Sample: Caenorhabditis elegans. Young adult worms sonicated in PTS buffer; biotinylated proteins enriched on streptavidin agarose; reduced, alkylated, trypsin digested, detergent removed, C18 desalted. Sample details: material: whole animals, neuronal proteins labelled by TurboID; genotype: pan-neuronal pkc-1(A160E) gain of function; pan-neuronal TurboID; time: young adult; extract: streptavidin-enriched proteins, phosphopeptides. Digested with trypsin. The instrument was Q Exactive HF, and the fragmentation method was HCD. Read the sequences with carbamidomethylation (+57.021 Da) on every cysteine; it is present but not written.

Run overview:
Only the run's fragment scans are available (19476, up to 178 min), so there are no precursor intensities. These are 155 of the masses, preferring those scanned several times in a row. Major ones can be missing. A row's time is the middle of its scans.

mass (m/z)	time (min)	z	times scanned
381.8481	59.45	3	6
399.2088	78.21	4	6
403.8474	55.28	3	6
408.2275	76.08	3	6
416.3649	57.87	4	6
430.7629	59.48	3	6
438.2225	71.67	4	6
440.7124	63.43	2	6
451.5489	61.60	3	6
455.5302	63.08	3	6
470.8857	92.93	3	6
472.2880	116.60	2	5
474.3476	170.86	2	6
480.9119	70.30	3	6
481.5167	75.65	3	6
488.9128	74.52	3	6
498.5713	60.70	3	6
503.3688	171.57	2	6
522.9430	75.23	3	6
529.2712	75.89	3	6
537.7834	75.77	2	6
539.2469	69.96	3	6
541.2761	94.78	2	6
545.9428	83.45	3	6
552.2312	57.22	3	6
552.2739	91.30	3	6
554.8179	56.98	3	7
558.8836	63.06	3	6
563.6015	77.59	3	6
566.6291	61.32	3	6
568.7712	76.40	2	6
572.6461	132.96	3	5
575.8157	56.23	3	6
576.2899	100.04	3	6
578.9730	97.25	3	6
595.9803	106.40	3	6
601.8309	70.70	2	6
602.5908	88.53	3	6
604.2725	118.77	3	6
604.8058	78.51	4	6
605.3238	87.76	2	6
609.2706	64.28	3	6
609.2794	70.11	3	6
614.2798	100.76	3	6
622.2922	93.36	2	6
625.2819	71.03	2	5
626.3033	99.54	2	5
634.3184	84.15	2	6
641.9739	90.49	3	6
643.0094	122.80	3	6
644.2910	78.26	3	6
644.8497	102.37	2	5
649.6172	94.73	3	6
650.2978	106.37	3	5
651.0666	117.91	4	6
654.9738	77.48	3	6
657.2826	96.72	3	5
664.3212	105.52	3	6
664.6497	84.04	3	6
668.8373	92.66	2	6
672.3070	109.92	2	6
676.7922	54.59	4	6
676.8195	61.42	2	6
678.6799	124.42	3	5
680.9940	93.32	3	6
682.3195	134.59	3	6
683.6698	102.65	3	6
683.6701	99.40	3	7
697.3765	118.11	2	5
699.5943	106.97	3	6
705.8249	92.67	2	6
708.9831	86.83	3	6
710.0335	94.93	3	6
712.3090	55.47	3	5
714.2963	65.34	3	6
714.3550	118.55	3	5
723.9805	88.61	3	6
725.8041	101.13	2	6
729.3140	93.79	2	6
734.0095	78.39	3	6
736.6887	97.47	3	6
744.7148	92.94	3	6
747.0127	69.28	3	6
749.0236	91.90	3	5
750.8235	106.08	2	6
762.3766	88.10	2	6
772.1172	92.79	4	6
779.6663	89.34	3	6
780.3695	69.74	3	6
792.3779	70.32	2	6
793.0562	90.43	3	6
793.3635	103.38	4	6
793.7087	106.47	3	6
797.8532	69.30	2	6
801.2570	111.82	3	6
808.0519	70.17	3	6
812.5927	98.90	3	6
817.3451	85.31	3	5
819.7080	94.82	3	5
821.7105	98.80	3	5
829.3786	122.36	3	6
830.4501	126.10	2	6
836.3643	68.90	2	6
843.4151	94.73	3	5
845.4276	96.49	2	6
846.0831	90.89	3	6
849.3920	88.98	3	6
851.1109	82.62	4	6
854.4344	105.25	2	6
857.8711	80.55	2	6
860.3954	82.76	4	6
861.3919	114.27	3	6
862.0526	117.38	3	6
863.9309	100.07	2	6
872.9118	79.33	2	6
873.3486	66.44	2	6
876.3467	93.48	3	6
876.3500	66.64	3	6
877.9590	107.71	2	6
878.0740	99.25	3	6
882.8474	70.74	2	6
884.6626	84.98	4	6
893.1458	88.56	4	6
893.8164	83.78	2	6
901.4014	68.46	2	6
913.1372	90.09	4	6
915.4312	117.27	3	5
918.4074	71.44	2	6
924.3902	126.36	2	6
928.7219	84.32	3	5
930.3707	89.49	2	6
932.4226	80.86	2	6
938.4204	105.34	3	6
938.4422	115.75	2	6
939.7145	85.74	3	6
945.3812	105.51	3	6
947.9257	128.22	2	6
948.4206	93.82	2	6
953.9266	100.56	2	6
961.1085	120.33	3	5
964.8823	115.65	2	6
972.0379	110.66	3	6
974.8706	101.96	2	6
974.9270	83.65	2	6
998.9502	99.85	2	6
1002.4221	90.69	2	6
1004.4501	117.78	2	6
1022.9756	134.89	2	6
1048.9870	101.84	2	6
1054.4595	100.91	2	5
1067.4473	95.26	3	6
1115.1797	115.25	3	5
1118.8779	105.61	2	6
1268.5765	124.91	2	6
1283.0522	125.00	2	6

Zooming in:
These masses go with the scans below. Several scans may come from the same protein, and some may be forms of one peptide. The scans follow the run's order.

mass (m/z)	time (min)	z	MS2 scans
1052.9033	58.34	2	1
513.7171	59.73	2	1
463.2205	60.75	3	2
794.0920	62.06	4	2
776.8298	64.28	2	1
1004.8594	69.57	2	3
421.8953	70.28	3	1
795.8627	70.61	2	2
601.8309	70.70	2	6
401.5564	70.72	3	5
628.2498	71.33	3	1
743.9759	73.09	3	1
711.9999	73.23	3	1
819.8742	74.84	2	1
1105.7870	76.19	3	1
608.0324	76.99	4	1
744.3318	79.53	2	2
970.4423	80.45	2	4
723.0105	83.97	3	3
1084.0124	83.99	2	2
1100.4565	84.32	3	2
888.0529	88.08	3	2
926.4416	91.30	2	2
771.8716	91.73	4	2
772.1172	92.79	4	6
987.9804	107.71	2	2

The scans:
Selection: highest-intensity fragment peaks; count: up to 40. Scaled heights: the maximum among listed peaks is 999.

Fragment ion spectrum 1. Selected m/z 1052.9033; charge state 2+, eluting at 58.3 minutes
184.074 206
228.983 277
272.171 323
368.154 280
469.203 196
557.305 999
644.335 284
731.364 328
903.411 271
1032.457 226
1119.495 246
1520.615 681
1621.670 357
Candidate peptides:
* S[Phospho]GGTTTGNDDSEGDSSPSTPR	85%
* SGGT[Phospho]TTGNDDSEGDSSPSTPR	10%
The site of the modification is ambiguous.
Protein: Protein unc-80 (unc-80, Q9XV66)
Fragments explained for the first candidate: 184.074: b3-H3PO4 | 272.171: y2 | 557.305: y5 | 644.335: y6 | 731.364: y7 | 903.411: y9 | 1032.457: y10 | 1119.495: y11 | 1520.615: y15 | 1621.670: y16

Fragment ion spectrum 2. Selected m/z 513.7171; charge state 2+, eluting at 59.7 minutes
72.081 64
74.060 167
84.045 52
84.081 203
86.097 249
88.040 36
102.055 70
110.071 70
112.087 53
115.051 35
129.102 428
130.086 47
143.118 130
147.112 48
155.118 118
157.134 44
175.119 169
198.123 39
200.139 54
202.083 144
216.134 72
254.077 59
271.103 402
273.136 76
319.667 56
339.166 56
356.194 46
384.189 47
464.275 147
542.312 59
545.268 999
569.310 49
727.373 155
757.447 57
Candidate peptides:
* SNS[Phospho]LPSGER	75%
Protein: Protein unc-80 (unc-80, Q9XV66), if the peptide is right
Peaks accounted for: 84.045: imm(E-H2O) | 86.097: imm(L/I) | 102.055: imm(E) | 112.087: imm(R-NH3) | 175.119: y1 | 202.083: b2 | 271.103: b3-H3PO4 | 273.136: y5^2+ | 384.189: b4-H3PO4 | 545.268: y5 | 727.373: y7-H3PO4

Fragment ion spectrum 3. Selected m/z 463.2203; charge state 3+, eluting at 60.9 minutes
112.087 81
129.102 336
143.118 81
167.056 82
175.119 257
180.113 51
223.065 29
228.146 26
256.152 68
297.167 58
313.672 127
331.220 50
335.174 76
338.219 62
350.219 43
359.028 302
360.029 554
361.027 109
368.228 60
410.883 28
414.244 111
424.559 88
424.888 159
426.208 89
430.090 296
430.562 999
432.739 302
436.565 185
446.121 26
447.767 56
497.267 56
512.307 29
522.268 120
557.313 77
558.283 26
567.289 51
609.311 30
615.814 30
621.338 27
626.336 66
Candidate peptides:
* RAS[Phospho]ESRVPSYR	98%
Protein: Protein unc-80 (unc-80, Q9XV66)
Peaks accounted for: 112.087: imm(R-NH3) | 175.119: y1 | 228.146: b2 | 297.167: b3-H3PO4 | 335.174: b6-H3PO4^2+ | 426.208: b4-H3PO4 | 430.562: parent-H3PO4^3+ | 432.739: y7^2+ | 522.268: y4 | 558.283: b10-H3PO4^2+ | 567.289: y10-H3PO4^2+ | 621.338: y5

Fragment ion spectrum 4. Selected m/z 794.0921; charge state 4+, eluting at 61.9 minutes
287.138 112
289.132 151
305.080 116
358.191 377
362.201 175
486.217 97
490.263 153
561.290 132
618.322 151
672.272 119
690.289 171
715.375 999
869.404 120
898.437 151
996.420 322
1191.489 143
Candidate peptides:
* DATCKNPTTSDFHTKEDQTGGS[Phospho]PGAQSQK	90%
Protein: Protein unc-80 (unc-80, Q9XV66)
Peaks accounted for: 287.138: QTG internal | 289.132: CK internal | 358.191: y7^2+ | 362.201: y3 | 486.217: b9-H2O^2+ | 490.263: y4 | 618.322: y6 | 672.272: b6-H2O | 690.289: b6 | 715.375: y7 | 869.404: y17-H3PO4^2+ | 898.437: y10-H3PO4 | 996.420: y10 | 1191.489: b11

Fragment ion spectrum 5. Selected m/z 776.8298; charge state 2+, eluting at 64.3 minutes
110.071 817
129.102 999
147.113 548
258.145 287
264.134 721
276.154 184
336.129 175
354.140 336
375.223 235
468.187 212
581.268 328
Candidate peptides:
* SEHNIDS[Phospho]SVEVEK	55%
* SEHNIDSS[Phospho]VEVEK	45%
The site of the modification is ambiguous.
Protein: AECM cysteine-cradle domain-containing protein (dpy-6, Q94185)
Fragments explained for the first candidate: 110.071: imm(H) | 129.102: y1-H2O | 147.113: y1 | 258.145: y2-H2O | 276.154: y2 | 336.129: b3-H2O | 354.140: b3 | 375.223: y3 | 468.187: b4 | 581.268: b5

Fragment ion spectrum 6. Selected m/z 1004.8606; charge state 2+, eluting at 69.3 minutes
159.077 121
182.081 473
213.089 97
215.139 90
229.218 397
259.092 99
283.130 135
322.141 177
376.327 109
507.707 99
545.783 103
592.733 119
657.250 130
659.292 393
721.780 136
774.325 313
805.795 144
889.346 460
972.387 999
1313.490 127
Candidate peptides:
* CRVNEDDT[Phospho]PDEEEGTY	99%
Protein: N-terminal methionine N(alpha)-acetyltransferase NatC (natc-2, O16486)
Peaks accounted for: 159.077: GT internal | 182.081: y1 | 213.089: PD internal | 259.092: EE internal | 283.130: y2 | 322.141: y3-H2O | 592.733: b10-H3PO4^2+ | 657.250: b11-H3PO4^2+ | 659.292: b5 | 721.780: b12-H3PO4^2+ | 774.325: b6 | 889.346: b7 | 972.387: b8-H3PO4

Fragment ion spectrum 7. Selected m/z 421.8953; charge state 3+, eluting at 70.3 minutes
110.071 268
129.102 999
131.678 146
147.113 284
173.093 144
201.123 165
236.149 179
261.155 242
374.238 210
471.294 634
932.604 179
Candidate peptides:
* ISKS[Phospho]PSIPLNK	75%
* ISKSPS[Phospho]IPLNK	20%
The site of the modification is ambiguous.
Protein: Protein unc-80 (unc-80, Q9XV66)
Fragments explained for the first candidate: 129.102: y1-H2O | 147.113: y1 | 201.123: b2 | 236.149: y4^2+ | 261.155: y2 | 374.238: y3 | 471.294: y4

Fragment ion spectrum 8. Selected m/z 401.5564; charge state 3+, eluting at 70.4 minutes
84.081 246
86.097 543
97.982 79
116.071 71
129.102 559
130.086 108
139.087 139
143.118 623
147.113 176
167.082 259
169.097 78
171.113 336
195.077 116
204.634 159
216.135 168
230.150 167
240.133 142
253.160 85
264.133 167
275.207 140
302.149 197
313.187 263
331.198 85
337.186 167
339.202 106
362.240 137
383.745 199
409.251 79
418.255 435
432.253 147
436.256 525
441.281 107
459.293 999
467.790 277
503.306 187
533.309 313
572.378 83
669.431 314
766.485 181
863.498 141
Candidate peptides:
* VAVS[Phospho]PPLPSKK	99%
Protein: Uncharacterized protein (CELE_W05B5.1, F5GUG7)
Peaks accounted for: 84.081: imm(K-NH3) | 86.097: imm(L/I) | 129.102: y1-H2O | 130.086: y1-NH3 | 143.118: a2 | 147.113: y1 | 171.113: b2 | 216.135: SK internal | 230.150: y4^2+ | 275.207: y2 | 313.187: PSK internal | 339.202: b4-H3PO4 | 362.240: y3 | 383.745: y7^2+ | 418.255: y8-H3PO4^2+ | 436.256: b5-H3PO4 | 441.281: y4-H2O | 459.293: y4 | 467.790: y9-H3PO4^2+ | 503.306: y10-H3PO4^2+ | 533.309: b6-H3PO4 | 572.378: y5 | 669.431: y6 | 766.485: y7

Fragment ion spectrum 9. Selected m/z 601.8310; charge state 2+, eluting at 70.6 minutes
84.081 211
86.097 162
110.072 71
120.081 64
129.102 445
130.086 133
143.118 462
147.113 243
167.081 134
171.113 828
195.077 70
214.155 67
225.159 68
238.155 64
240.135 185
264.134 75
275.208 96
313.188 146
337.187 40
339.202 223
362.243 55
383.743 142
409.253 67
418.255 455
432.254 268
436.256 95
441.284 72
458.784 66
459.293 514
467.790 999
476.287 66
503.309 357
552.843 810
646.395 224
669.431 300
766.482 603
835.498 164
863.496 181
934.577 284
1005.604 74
Same neutral mass as scan 8, at another charge and at about the same time. Shared peaks include scan 8's b2, y1, y2, y3, y4, y6, y7 and y7^2+.
Candidate peptides:
* VAVS[Phospho]PPLPSKK	99%
Protein: Uncharacterized protein (CELE_W05B5.1, F5GUG7)
Peaks accounted for: 84.081: imm(K-NH3) | 86.097: imm(L/I) | 129.102: y1-H2O | 130.086: y1-NH3 | 143.118: a2 | 147.113: y1 | 171.113: b2 | 275.208: y2 | 313.188: PSK internal | 339.202: b4-H3PO4 | 362.243: y3 | 383.743: y7^2+ | 418.255: y8-H3PO4^2+ | 436.256: b5-H3PO4 | 441.284: y4-H2O | 459.293: y4 | 467.790: y9-H3PO4^2+ | 503.309: y10-H3PO4^2+ | 552.843: parent-H3PO4^2+ | 646.395: b7-H3PO4 | 669.431: y6 | 766.482: y7 | 835.498: y8-H3PO4 | 934.577: y9-H3PO4 | 1005.604: y10-H3PO4

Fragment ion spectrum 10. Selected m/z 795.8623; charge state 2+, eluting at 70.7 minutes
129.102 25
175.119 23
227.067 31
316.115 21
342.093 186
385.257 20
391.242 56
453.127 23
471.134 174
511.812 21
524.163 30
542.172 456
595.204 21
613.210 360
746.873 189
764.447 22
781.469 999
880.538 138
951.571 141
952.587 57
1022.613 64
Candidate peptides:
* [Acetyl]-S[Phospho]DDEAAVPGNKPIR	99%
Protein: Pre-mRNA-splicing factor Syf1/CRNKL1-like C-terminal HAT-repeats domain-containing protein (syf-3, A9D4S6)
Peaks accounted for: 175.119: y1 | 227.067: b2-H3PO4 | 316.115: DEA internal | 342.093: b3-H3PO4 | 385.257: y3 | 391.242: y7^2+ | 471.134: b4-H3PO4 | 511.812: y10^2+ | 542.172: b5-H3PO4 | 613.210: b6-H3PO4 | 746.873: parent-H3PO4^2+ | 764.447: y7-NH3 | 781.469: y7 | 880.538: y8 | 951.571: y9 | 1022.613: y10

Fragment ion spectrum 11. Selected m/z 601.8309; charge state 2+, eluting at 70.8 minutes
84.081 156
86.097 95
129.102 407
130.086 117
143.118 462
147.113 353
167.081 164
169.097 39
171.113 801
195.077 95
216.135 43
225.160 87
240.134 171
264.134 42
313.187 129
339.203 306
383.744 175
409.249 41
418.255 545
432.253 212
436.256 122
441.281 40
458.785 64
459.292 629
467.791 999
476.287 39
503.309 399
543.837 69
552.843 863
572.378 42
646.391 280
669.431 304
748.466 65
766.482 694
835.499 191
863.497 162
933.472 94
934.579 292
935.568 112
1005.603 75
Same neutral mass as scan 8, at another charge and at about the same time. Shared peaks include that scan's b2, y1, y4, y5, y6, y7 and y7^2+.
Candidate peptides:
* VAVS[Phospho]PPLPSKK	99%
Protein: Uncharacterized protein (CELE_W05B5.1, F5GUG7)
Peaks accounted for: 84.081: imm(K-NH3) | 86.097: imm(L/I) | 129.102: y1-H2O | 130.086: y1-NH3 | 143.118: a2 | 147.113: y1 | 171.113: b2 | 216.135: SK internal | 313.187: PSK internal | 339.203: b4-H3PO4 | 383.744: y7^2+ | 418.255: y8-H3PO4^2+ | 436.256: b5-H3PO4 | 441.281: y4-H2O | 459.292: y4 | 467.791: y9-H3PO4^2+ | 503.309: y10-H3PO4^2+ | 552.843: parent-H3PO4^2+ | 572.378: y5 | 646.391: b7-H3PO4 | 669.431: y6 | 748.466: y7-H2O | 766.482: y7 | 835.499: y8-H3PO4 | 933.472: y8 | 934.579: y9-H3PO4 | 1005.603: y10-H3PO4

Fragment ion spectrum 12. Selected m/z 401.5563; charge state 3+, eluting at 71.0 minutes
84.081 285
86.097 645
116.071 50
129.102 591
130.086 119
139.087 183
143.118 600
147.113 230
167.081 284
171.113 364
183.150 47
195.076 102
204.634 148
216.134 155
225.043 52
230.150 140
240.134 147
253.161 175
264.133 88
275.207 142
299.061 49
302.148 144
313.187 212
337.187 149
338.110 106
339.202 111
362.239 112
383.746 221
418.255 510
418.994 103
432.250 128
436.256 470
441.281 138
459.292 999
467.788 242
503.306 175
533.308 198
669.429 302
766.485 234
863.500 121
Same neutral mass as scan 11, at another charge and at about the same time. The peaks in common include scan 11's b2, y1, y4, y6, y7 and y7^2+.
Candidate peptides:
* VAVS[Phospho]PPLPSKK	99%
Protein: Uncharacterized protein (CELE_W05B5.1, F5GUG7)
Peaks accounted for: 84.081: imm(K-NH3) | 86.097: imm(L/I) | 129.102: y1-H2O | 130.086: y1-NH3 | 143.118: a2 | 147.113: y1 | 171.113: b2 | 216.134: SK internal | 230.150: y4^2+ | 275.207: y2 | 313.187: PSK internal | 338.110: AVS[Phospho] internal | 339.202: b4-H3PO4 | 362.239: y3 | 383.746: y7^2+ | 418.255: y8-H3PO4^2+ | 436.256: b5-H3PO4 | 441.281: y4-H2O | 459.292: y4 | 467.788: y9-H3PO4^2+ | 503.306: y10-H3PO4^2+ | 533.308: b6-H3PO4 | 669.429: y6 | 766.485: y7

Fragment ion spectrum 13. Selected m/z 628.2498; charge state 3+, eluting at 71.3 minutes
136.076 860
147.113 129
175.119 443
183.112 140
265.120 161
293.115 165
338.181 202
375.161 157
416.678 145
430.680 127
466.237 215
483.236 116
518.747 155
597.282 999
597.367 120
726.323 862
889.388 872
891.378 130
Candidate peptides:
* [Acetyl]-S[Phospho]SHKESSEYEMQYR	30%
* [Acetyl]-SSHKES[Phospho]SEYEMQYR	25%
* [Acetyl]-SS[Phospho]HKESSEYEMQYR	15%
* [Acetyl]-SSHKESS[Phospho]EYEMQYR	15%
The site of the modification is ambiguous.
Protein: Intermediate filament protein ifb-1 (ifb-1, Q19289)
Fragments explained for the first candidate: 136.076: imm(Y) | 175.119: y1 | 265.120: EY-CO internal | 293.115: EY internal | 338.181: y2 | 466.237: y3 | 597.282: y4 | 726.323: y5 | 889.388: y6

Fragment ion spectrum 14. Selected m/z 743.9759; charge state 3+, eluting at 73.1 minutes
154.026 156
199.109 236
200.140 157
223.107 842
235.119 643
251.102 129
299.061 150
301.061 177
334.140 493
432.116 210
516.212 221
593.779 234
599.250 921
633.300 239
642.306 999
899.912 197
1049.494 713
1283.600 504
Candidate peptides:
* SYT[Phospho]PTMADPHSDSSAASTAPR	80%
* S[Phospho]YTPTMADPHSDSSAASTAPR	10%
The site of the modification is ambiguous.
Protein: Protein unc-80 (unc-80, Q9XV66)
Fragments explained for the first candidate: 199.109: PT internal | 223.107: a2 | 235.119: PH internal | 251.102: b2 | 334.140: b3-H3PO4 | 432.116: b3 | 516.212: PTMAD internal | 593.779: y12^2+ | 633.300: y13-H2O^2+ | 642.306: y13^2+ | 899.912: y18^2+ | 1049.494: y11 | 1283.600: y13

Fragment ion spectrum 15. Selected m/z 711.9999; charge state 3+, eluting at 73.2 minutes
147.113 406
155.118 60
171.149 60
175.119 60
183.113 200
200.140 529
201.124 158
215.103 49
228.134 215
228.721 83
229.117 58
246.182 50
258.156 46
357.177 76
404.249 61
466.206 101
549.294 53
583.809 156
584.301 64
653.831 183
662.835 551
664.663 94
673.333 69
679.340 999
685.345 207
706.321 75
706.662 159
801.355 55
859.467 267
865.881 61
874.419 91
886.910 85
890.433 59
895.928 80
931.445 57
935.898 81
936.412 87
Candidate peptides: no confident match

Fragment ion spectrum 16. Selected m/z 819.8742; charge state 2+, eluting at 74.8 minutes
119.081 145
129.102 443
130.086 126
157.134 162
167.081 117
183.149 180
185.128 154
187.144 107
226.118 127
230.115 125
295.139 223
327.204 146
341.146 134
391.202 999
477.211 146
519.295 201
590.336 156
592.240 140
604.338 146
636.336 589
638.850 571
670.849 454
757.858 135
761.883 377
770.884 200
Candidate peptides:
* EAS[Phospho]PQDDLLAKPM[Oxidation]K	90%
Protein: MSP domain-containing protein (CELE_R05F9.9, Q21745)
Peaks accounted for: 129.102: y1-H2O | 130.086: y1-NH3 | 157.134: LA-CO internal | 185.128: LA internal | 226.118: PQ internal | 327.204: y3-CH4SO | 341.146: PQD internal | 391.202: y3 | 519.295: y4 | 590.336: y5 | 604.338: y11-CH4SO^2+ | 636.336: y11^2+ | 670.849: y12-H3PO4^2+ | 770.884: parent-H3PO4^2+

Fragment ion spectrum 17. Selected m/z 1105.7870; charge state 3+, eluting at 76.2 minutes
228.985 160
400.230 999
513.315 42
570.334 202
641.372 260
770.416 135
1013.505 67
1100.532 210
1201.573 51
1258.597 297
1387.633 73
Candidate peptides:
* S[Phospho]VKPDM[Oxidation]DEEISDNENEEGTSNEEAGLPQR	55%
* SVKPDM[Oxidation]DEEIS[Phospho]DNENEEGTSNEEAGLPQR	30%
The site of the modification is ambiguous.
Protein: Protein unc-80 (unc-80, Q9XV66)
Fragments explained for the first candidate: 400.230: y3 | 513.315: y4 | 570.334: y5 | 641.372: y6 | 770.416: y7 | 1013.505: y9 | 1100.532: y10 | 1201.573: y11 | 1258.597: y12 | 1387.633: y13

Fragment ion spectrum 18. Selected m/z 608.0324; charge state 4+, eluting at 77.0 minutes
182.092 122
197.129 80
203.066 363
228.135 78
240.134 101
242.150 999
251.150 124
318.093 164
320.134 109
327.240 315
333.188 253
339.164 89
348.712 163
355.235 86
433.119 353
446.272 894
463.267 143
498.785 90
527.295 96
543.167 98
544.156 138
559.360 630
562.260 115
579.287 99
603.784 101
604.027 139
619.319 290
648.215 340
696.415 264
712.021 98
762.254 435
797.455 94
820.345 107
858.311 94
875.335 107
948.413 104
Candidate peptides:
* QAHLEEEEKS[Phospho]DGAGATHILSAR	90%
Protein: a variant or close relative of Protein unc-80 (unc-80, Q9XV66)
Peaks accounted for: 182.092: b2-H2O | 251.150: HL internal | 320.134: b3-NH3 | 333.188: y3 | 348.712: y6^2+ | 446.272: y4 | 463.267: y9^2+ | 498.785: y10^2+ | 527.295: y11^2+ | 559.360: y5 | 562.260: b5-NH3 | 579.287: b5 | 603.784: parent-NH3^4+ | 619.319: y13-H3PO4^2+ | 696.415: y6 | 797.455: y7 | 820.345: b7-NH3 | 948.413: b8-H2O

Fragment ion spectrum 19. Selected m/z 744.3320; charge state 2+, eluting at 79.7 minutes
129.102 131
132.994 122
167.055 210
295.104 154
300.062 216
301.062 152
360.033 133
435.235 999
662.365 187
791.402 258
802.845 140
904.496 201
Candidate peptides:
* SSS[Phospho]QNLEQVPYR	35%
* SS[Phospho]SQNLEQVPYR	30%
* S[Phospho]SSQNLEQVPYR	25%
The site of the modification is ambiguous.
Protein: Kinesin-like protein (zen-4, Q8MQ03)
Fragments explained for the first candidate: 435.235: y3 | 662.365: y5 | 791.402: y6 | 904.496: y7

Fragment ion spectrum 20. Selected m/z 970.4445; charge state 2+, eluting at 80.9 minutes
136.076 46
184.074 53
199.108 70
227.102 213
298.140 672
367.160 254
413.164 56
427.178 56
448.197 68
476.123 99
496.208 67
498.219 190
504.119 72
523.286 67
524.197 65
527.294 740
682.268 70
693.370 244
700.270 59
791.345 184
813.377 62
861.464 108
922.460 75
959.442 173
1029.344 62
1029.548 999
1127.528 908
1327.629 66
Candidate peptides:
* EDAPEASIPAPAPS[Phospho]PPASR	90%
Protein: Histone-lysine N-methyltransferase set-26 (set-26, Q9U263)
Peaks accounted for: 199.108: PE-CO internal | 227.102: PE internal | 298.140: APE internal | 413.164: b4 | 524.197: b5-H2O | 527.294: y5 | 682.268: b7-H2O | 693.370: y7-H3PO4 | 700.270: b7 | 791.345: y7 | 813.377: b8 | 861.464: y9-H3PO4 | 959.442: y9 | 1029.548: y11-H3PO4 | 1127.528: y11 | 1327.629: y13

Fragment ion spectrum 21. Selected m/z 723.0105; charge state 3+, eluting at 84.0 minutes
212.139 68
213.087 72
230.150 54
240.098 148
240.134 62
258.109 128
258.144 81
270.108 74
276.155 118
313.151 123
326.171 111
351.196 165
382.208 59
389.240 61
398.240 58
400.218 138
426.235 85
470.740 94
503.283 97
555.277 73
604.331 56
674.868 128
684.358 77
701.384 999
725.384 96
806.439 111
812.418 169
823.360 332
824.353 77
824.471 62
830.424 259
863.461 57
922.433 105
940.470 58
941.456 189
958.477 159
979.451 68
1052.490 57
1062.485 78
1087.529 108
Candidate peptides:
* KTST[Phospho]PLDVGTEQEPTNLEK	65%
* KTS[Phospho]TPLDVGTEQEPTNLEK	30%
The site of the modification is ambiguous.
Protein: N-terminal methionine N(alpha)-acetyltransferase NatC (natc-2, O16486)
Fragments explained for the first candidate: 212.139: b2-H2O | 230.150: b2 | 240.098: EQ-H2O internal | 258.109: EQ internal | 258.144: y2-H2O | 276.155: y2 | 313.151: PTN internal | 326.171: PLD internal | 351.196: y6^2+ | 389.240: y3 | 400.218: b4-H3PO4 | 426.235: PTNL internal | 470.740: y8-H2O^2+ | 503.283: y4 | 555.277: PTNLE internal | 604.331: y5 | 684.358: y6-NH3 | 701.384: y6 | 725.384: b7-H3PO4 | 812.418: y7-H2O | 823.360: b7 | 830.424: y7 | 922.433: b8 | 940.470: y8-H2O | 941.456: y8-NH3 | 958.477: y8 | 979.451: b9 | 1062.485: b10-H2O | 1087.529: y9

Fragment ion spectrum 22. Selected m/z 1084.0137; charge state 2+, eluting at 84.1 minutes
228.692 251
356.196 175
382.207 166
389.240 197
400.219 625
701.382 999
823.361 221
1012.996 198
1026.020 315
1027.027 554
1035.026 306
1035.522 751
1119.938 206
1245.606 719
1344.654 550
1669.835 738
Candidate peptides:
* KTST[Phospho]PLDVGTEQEPTNLEK	60%
* KT[Phospho]STPLDVGTEQEPTNLEK	20%
* KTS[Phospho]TPLDVGTEQEPTNLEK	10%
The site of the modification is ambiguous.
Protein: N-terminal methionine N(alpha)-acetyltransferase NatC (natc-2, O16486)
Fragments explained for the first candidate: 389.240: y3 | 400.219: b4-H3PO4 | 701.382: y6 | 823.361: b7 | 1035.026: parent-H3PO4^2+ | 1245.606: y11 | 1344.654: y12 | 1669.835: y15

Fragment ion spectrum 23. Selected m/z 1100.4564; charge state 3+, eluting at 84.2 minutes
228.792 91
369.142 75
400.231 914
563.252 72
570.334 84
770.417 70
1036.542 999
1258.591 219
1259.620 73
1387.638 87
Candidate peptides:
* S[Phospho]VKPDMDEEISDNENEEGTSNEEAGLPQR	40%
* SVKPDMDEEIS[Phospho]DNENEEGTSNEEAGLPQR	20%
The site of the modification is ambiguous.
Protein: Protein unc-80 (unc-80, Q9XV66), if the peptide is right
Fragments explained for the first candidate: 400.231: y3 | 570.334: y5 | 770.417: y7 | 1258.591: y12 | 1387.638: y13

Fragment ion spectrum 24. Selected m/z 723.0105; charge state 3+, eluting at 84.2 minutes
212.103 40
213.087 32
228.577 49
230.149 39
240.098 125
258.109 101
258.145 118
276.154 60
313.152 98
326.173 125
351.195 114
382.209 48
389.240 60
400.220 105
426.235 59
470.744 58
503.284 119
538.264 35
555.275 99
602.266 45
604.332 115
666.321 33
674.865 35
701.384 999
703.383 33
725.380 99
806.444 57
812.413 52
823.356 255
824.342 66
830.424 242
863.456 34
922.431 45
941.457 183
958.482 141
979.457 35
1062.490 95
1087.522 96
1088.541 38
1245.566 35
Candidate peptides:
* KTST[Phospho]PLDVGTEQEPTNLEK	65%
* KTS[Phospho]TPLDVGTEQEPTNLEK	30%
The site of the modification is ambiguous.
Protein: N-terminal methionine N(alpha)-acetyltransferase NatC (natc-2, O16486)
Fragments explained for the first candidate: 230.149: b2 | 240.098: EQ-H2O internal | 258.109: EQ internal | 258.145: y2-H2O | 276.154: y2 | 313.152: PTN internal | 326.173: PLD internal | 351.195: y6^2+ | 389.240: y3 | 400.220: b4-H3PO4 | 426.235: PTNL internal | 470.744: y8-H2O^2+ | 503.284: y4 | 555.275: PTNLE internal | 604.332: y5 | 701.384: y6 | 725.380: b7-H3PO4 | 812.413: y7-H2O | 823.356: b7 | 830.424: y7 | 922.431: b8 | 941.457: y8-NH3 | 958.482: y8 | 979.457: b9 | 1062.490: b10-H2O | 1087.522: y9

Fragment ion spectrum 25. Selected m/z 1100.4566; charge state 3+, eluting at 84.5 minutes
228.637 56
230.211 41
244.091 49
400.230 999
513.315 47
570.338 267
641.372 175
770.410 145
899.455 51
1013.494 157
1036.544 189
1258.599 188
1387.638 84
Candidate peptides:
* S[Phospho]VKPDMDEEISDNENEEGTSNEEAGLPQR	55%
* SVKPDMDEEIS[Phospho]DNENEEGTSNEEAGLPQR	35%
The site of the modification is ambiguous.
Protein: Protein unc-80 (unc-80, Q9XV66)
Fragments explained for the first candidate: 244.091: NE internal | 400.230: y3 | 513.315: y4 | 570.338: y5 | 641.372: y6 | 770.410: y7 | 899.455: y8 | 1013.494: y9 | 1258.599: y12 | 1387.638: y13

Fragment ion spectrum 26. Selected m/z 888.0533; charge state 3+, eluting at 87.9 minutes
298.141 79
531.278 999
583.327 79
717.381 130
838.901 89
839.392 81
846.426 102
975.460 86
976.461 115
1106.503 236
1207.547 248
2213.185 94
Candidate peptides:
* S[Phospho]AKNSISEESNDLTMEESVPEASK	30%
* SAKNS[Phospho]ISEESNDLTMEESVPEASK	25%
* SAKNSIS[Phospho]EESNDLTMEESVPEASK	15%
* SAKNSISEES[Phospho]NDLTMEESVPEASK	15%
The site of the modification is ambiguous.
Protein: N-terminal methionine N(alpha)-acetyltransferase NatC (natc-2, O16486)
Fragments explained for the first candidate: 298.141: PEA internal | 531.278: y5 | 583.327: b6-H3PO4 | 717.381: y7 | 846.426: y8 | 975.460: y9 | 1106.503: y10 | 1207.547: y11

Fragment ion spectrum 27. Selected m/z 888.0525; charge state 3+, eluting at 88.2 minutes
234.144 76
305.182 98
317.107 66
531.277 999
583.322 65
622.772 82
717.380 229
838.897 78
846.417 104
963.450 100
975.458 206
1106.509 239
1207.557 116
Candidate peptides:
* SAKNS[Phospho]ISEESNDLTMEESVPEASK	30%
* S[Phospho]AKNSISEESNDLTMEESVPEASK	25%
* SAKNSISEES[Phospho]NDLTMEESVPEASK	15%
* SAKNSIS[Phospho]EESNDLTMEESVPEASK	15%
The site of the modification is ambiguous.
Protein: N-terminal methionine N(alpha)-acetyltransferase NatC (natc-2, O16486)
Fragments explained for the first candidate: 234.144: y2 | 305.182: y3 | 317.107: SND internal | 531.277: y5 | 583.322: b6-H3PO4 | 622.772: b12-H3PO4^2+ | 717.380: y7 | 846.417: y8 | 975.458: y9 | 1106.509: y10 | 1207.557: y11

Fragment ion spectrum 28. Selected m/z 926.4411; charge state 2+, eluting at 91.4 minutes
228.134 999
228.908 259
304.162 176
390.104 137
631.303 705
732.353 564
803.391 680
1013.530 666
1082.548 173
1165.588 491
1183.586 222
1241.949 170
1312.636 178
Candidate peptides:
* INLTETS[Phospho]PIATPTEER	98%
Protein: Verprolin (dyf-17, Q9NET8)
Peaks accounted for: 228.134: b2 | 304.162: y2 | 631.303: y5 | 732.353: y6 | 803.391: y7 | 1013.530: y9 | 1082.548: y10-H3PO4 | 1183.586: y11-H3PO4 | 1312.636: y12-H3PO4

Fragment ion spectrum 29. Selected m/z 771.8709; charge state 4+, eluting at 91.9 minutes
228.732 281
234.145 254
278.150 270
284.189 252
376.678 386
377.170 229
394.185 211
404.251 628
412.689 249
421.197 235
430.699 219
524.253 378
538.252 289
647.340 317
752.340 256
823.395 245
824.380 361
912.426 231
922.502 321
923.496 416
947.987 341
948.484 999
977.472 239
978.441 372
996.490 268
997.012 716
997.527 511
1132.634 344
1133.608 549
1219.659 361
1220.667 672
Candidate peptides:
* QQHFTQAAT[Phospho]PPPTNHESPLYLQNGLSK	85%
Protein: Uncharacterized protein (CELE_W05B5.1, F5GUG7)
Peaks accounted for: 234.145: y2 | 376.678: b6-H2O^2+ | 377.170: b6-NH3^2+ | 394.185: b3 | 404.251: y4 | 412.689: b7-NH3^2+ | 421.197: b7^2+ | 752.340: b6-H2O | 823.395: b7-H2O | 824.380: b7-NH3 | 912.426: b8 | 922.502: y8 | 947.987: y17^2+ | 1132.634: y10 | 1219.659: y11

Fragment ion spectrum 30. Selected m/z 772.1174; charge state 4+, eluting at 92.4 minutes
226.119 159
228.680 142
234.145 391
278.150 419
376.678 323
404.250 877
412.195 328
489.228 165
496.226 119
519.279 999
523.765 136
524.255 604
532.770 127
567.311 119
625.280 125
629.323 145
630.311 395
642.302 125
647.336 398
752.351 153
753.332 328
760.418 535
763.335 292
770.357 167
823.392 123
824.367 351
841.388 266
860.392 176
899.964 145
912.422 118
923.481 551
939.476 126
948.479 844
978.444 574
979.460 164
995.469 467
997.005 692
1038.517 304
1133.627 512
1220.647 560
Against scan 29, the neutral mass is about 0.99 Da heavier. Recurring here: scan 29's b8, y2 and y4. Shifted by that mass, divided by the ion's charge: scan 29's y8 to 923.481, y10 to 1133.627, y11 to 1220.647, y17^2+ to 948.479.
Candidate peptides:
* QQHFTQAAT[Phospho]PPPTNHESPLYLQN[Deamidated]GLSK	90%
Protein: Uncharacterized protein (CELE_W05B5.1, F5GUG7)
Peaks accounted for: 234.145: y2 | 376.678: b6-H2O^2+ | 404.250: y4 | 412.195: b7-H2O^2+ | 519.279: y5 | 567.311: y10^2+ | 625.280: b5-NH3 | 629.323: y6-H2O | 630.311: y6-NH3 | 642.302: b5 | 647.336: y6 | 752.351: b6-H2O | 753.332: b6-NH3 | 760.418: y7 | 770.357: b6 | 823.392: b7-H2O | 824.367: b7-NH3 | 841.388: b7 | 899.964: y16^2+ | 912.422: b8 | 923.481: y8 | 939.476: y17-H2O^2+ | 948.479: y17^2+ | 995.469: b9-H3PO4 | 997.005: y18^2+ | 1038.517: y19-H3PO4^2+ | 1133.627: y10 | 1220.647: y11

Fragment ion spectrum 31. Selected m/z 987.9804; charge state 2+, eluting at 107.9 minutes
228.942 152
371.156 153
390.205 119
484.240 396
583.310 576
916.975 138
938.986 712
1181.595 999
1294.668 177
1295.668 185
Candidate peptides:
* S[Phospho]TEALVLPLHESIDTNR	70%
* ST[Phospho]EALVLPLHESIDTNR	20%
The site of the modification is ambiguous.
Protein: Protein unc-80 (unc-80, Q9XV66)
Fragments explained for the first candidate: 371.156: b4-H3PO4 | 390.205: y3 | 484.240: b5-H3PO4 | 583.310: b6-H3PO4 | 938.986: parent-H3PO4^2+ | 1181.595: y10 | 1294.668: y11 | 1295.668: y11 13C

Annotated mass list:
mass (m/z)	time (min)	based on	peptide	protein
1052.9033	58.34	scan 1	S[Phospho]GGTTTGNDDSEGDSSPSTPR (site uncertain)	unc-80
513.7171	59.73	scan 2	SNS[Phospho]LPSGER (uncertain)	unc-80, if the peptide is right
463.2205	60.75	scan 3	RAS[Phospho]ESRVPSYR	unc-80
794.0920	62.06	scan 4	DATCKNPTTSDFHTKEDQTGGS[Phospho]PGAQSQK	unc-80
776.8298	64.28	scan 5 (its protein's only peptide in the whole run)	SEHNIDS[Phospho]SVEVEK (site uncertain)	dpy-6 (rests on one peptide)
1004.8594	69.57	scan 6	CRVNEDDT[Phospho]PDEEEGTY	natc-2
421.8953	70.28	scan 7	ISKS[Phospho]PSIPLNK (site uncertain)	unc-80
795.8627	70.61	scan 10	[Acetyl]-S[Phospho]DDEAAVPGNKPIR	syf-3
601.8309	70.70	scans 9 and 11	VAVS[Phospho]PPLPSKK	Uncharacterized protein (F5GUG7)
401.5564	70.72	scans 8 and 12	VAVS[Phospho]PPLPSKK	Uncharacterized protein (F5GUG7)
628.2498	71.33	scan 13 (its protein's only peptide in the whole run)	[Acetyl]-S[Phospho]SHKESSEYEMQYR (site uncertain)	ifb-1 (rests on one peptide)
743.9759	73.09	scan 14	SYT[Phospho]PTMADPHSDSSAASTAPR (site uncertain)	unc-80
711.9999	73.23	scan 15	unlabelled	-
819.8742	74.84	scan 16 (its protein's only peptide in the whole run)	EAS[Phospho]PQDDLLAKPM[Oxidation]K	MSP domain-containing protein (Q21745) (rests on one peptide)
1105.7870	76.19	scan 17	S[Phospho]VKPDM[Oxidation]DEEISDNENEEGTSNEEAGLPQR (site uncertain)	unc-80
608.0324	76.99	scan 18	QAHLEEEEKS[Phospho]DGAGATHILSAR	a variant or close relative of unc-80
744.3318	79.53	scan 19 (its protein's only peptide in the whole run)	SSS[Phospho]QNLEQVPYR (site uncertain)	zen-4 (rests on one peptide)
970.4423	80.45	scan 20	EDAPEASIPAPAPS[Phospho]PPASR	set-26
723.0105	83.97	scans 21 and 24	KTST[Phospho]PLDVGTEQEPTNLEK (site uncertain)	natc-2
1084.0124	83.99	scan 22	KTST[Phospho]PLDVGTEQEPTNLEK (site uncertain)	natc-2
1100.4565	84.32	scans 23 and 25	S[Phospho]VKPDMDEEISDNENEEGTSNEEAGLPQR (site uncertain)	unc-80
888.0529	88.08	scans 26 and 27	SAKNS[Phospho]ISEESNDLTMEESVPEASK (site uncertain)	natc-2
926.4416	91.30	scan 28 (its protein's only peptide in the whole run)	INLTETS[Phospho]PIATPTEER	dyf-17 (rests on one peptide)
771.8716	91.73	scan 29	QQHFTQAAT[Phospho]PPPTNHESPLYLQNGLSK	Uncharacterized protein (F5GUG7)
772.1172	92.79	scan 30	QQHFTQAAT[Phospho]PPPTNHESPLYLQN[Deamidated]GLSK	Uncharacterized protein (F5GUG7)
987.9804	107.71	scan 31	S[Phospho]TEALVLPLHESIDTNR (site uncertain)	unc-80

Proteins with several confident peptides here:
- Scans 1, 3, 4, 7, 14, 17, 18, 25 and 31: 8 peptides of Protein unc-80 (unc-80, Q9XV66) or of its close relatives. Scans 2 and 23 may belong here too.
- Scans 6, 21, 22, 24, 26 and 27: 3 peptides of N-terminal methionine N(alpha)-acetyltransferase NatC (natc-2, O16486). These scans cover residues 8-26, 48-71 and 263-278 of its 278 residues.
- Scans 8, 9, 11, 12, 29 and 30: 2 peptides of Uncharacterized protein (CELE_W05B5.1, F5GUG7). These scans cover residues 79-89 and 134-160 of its 214 residues.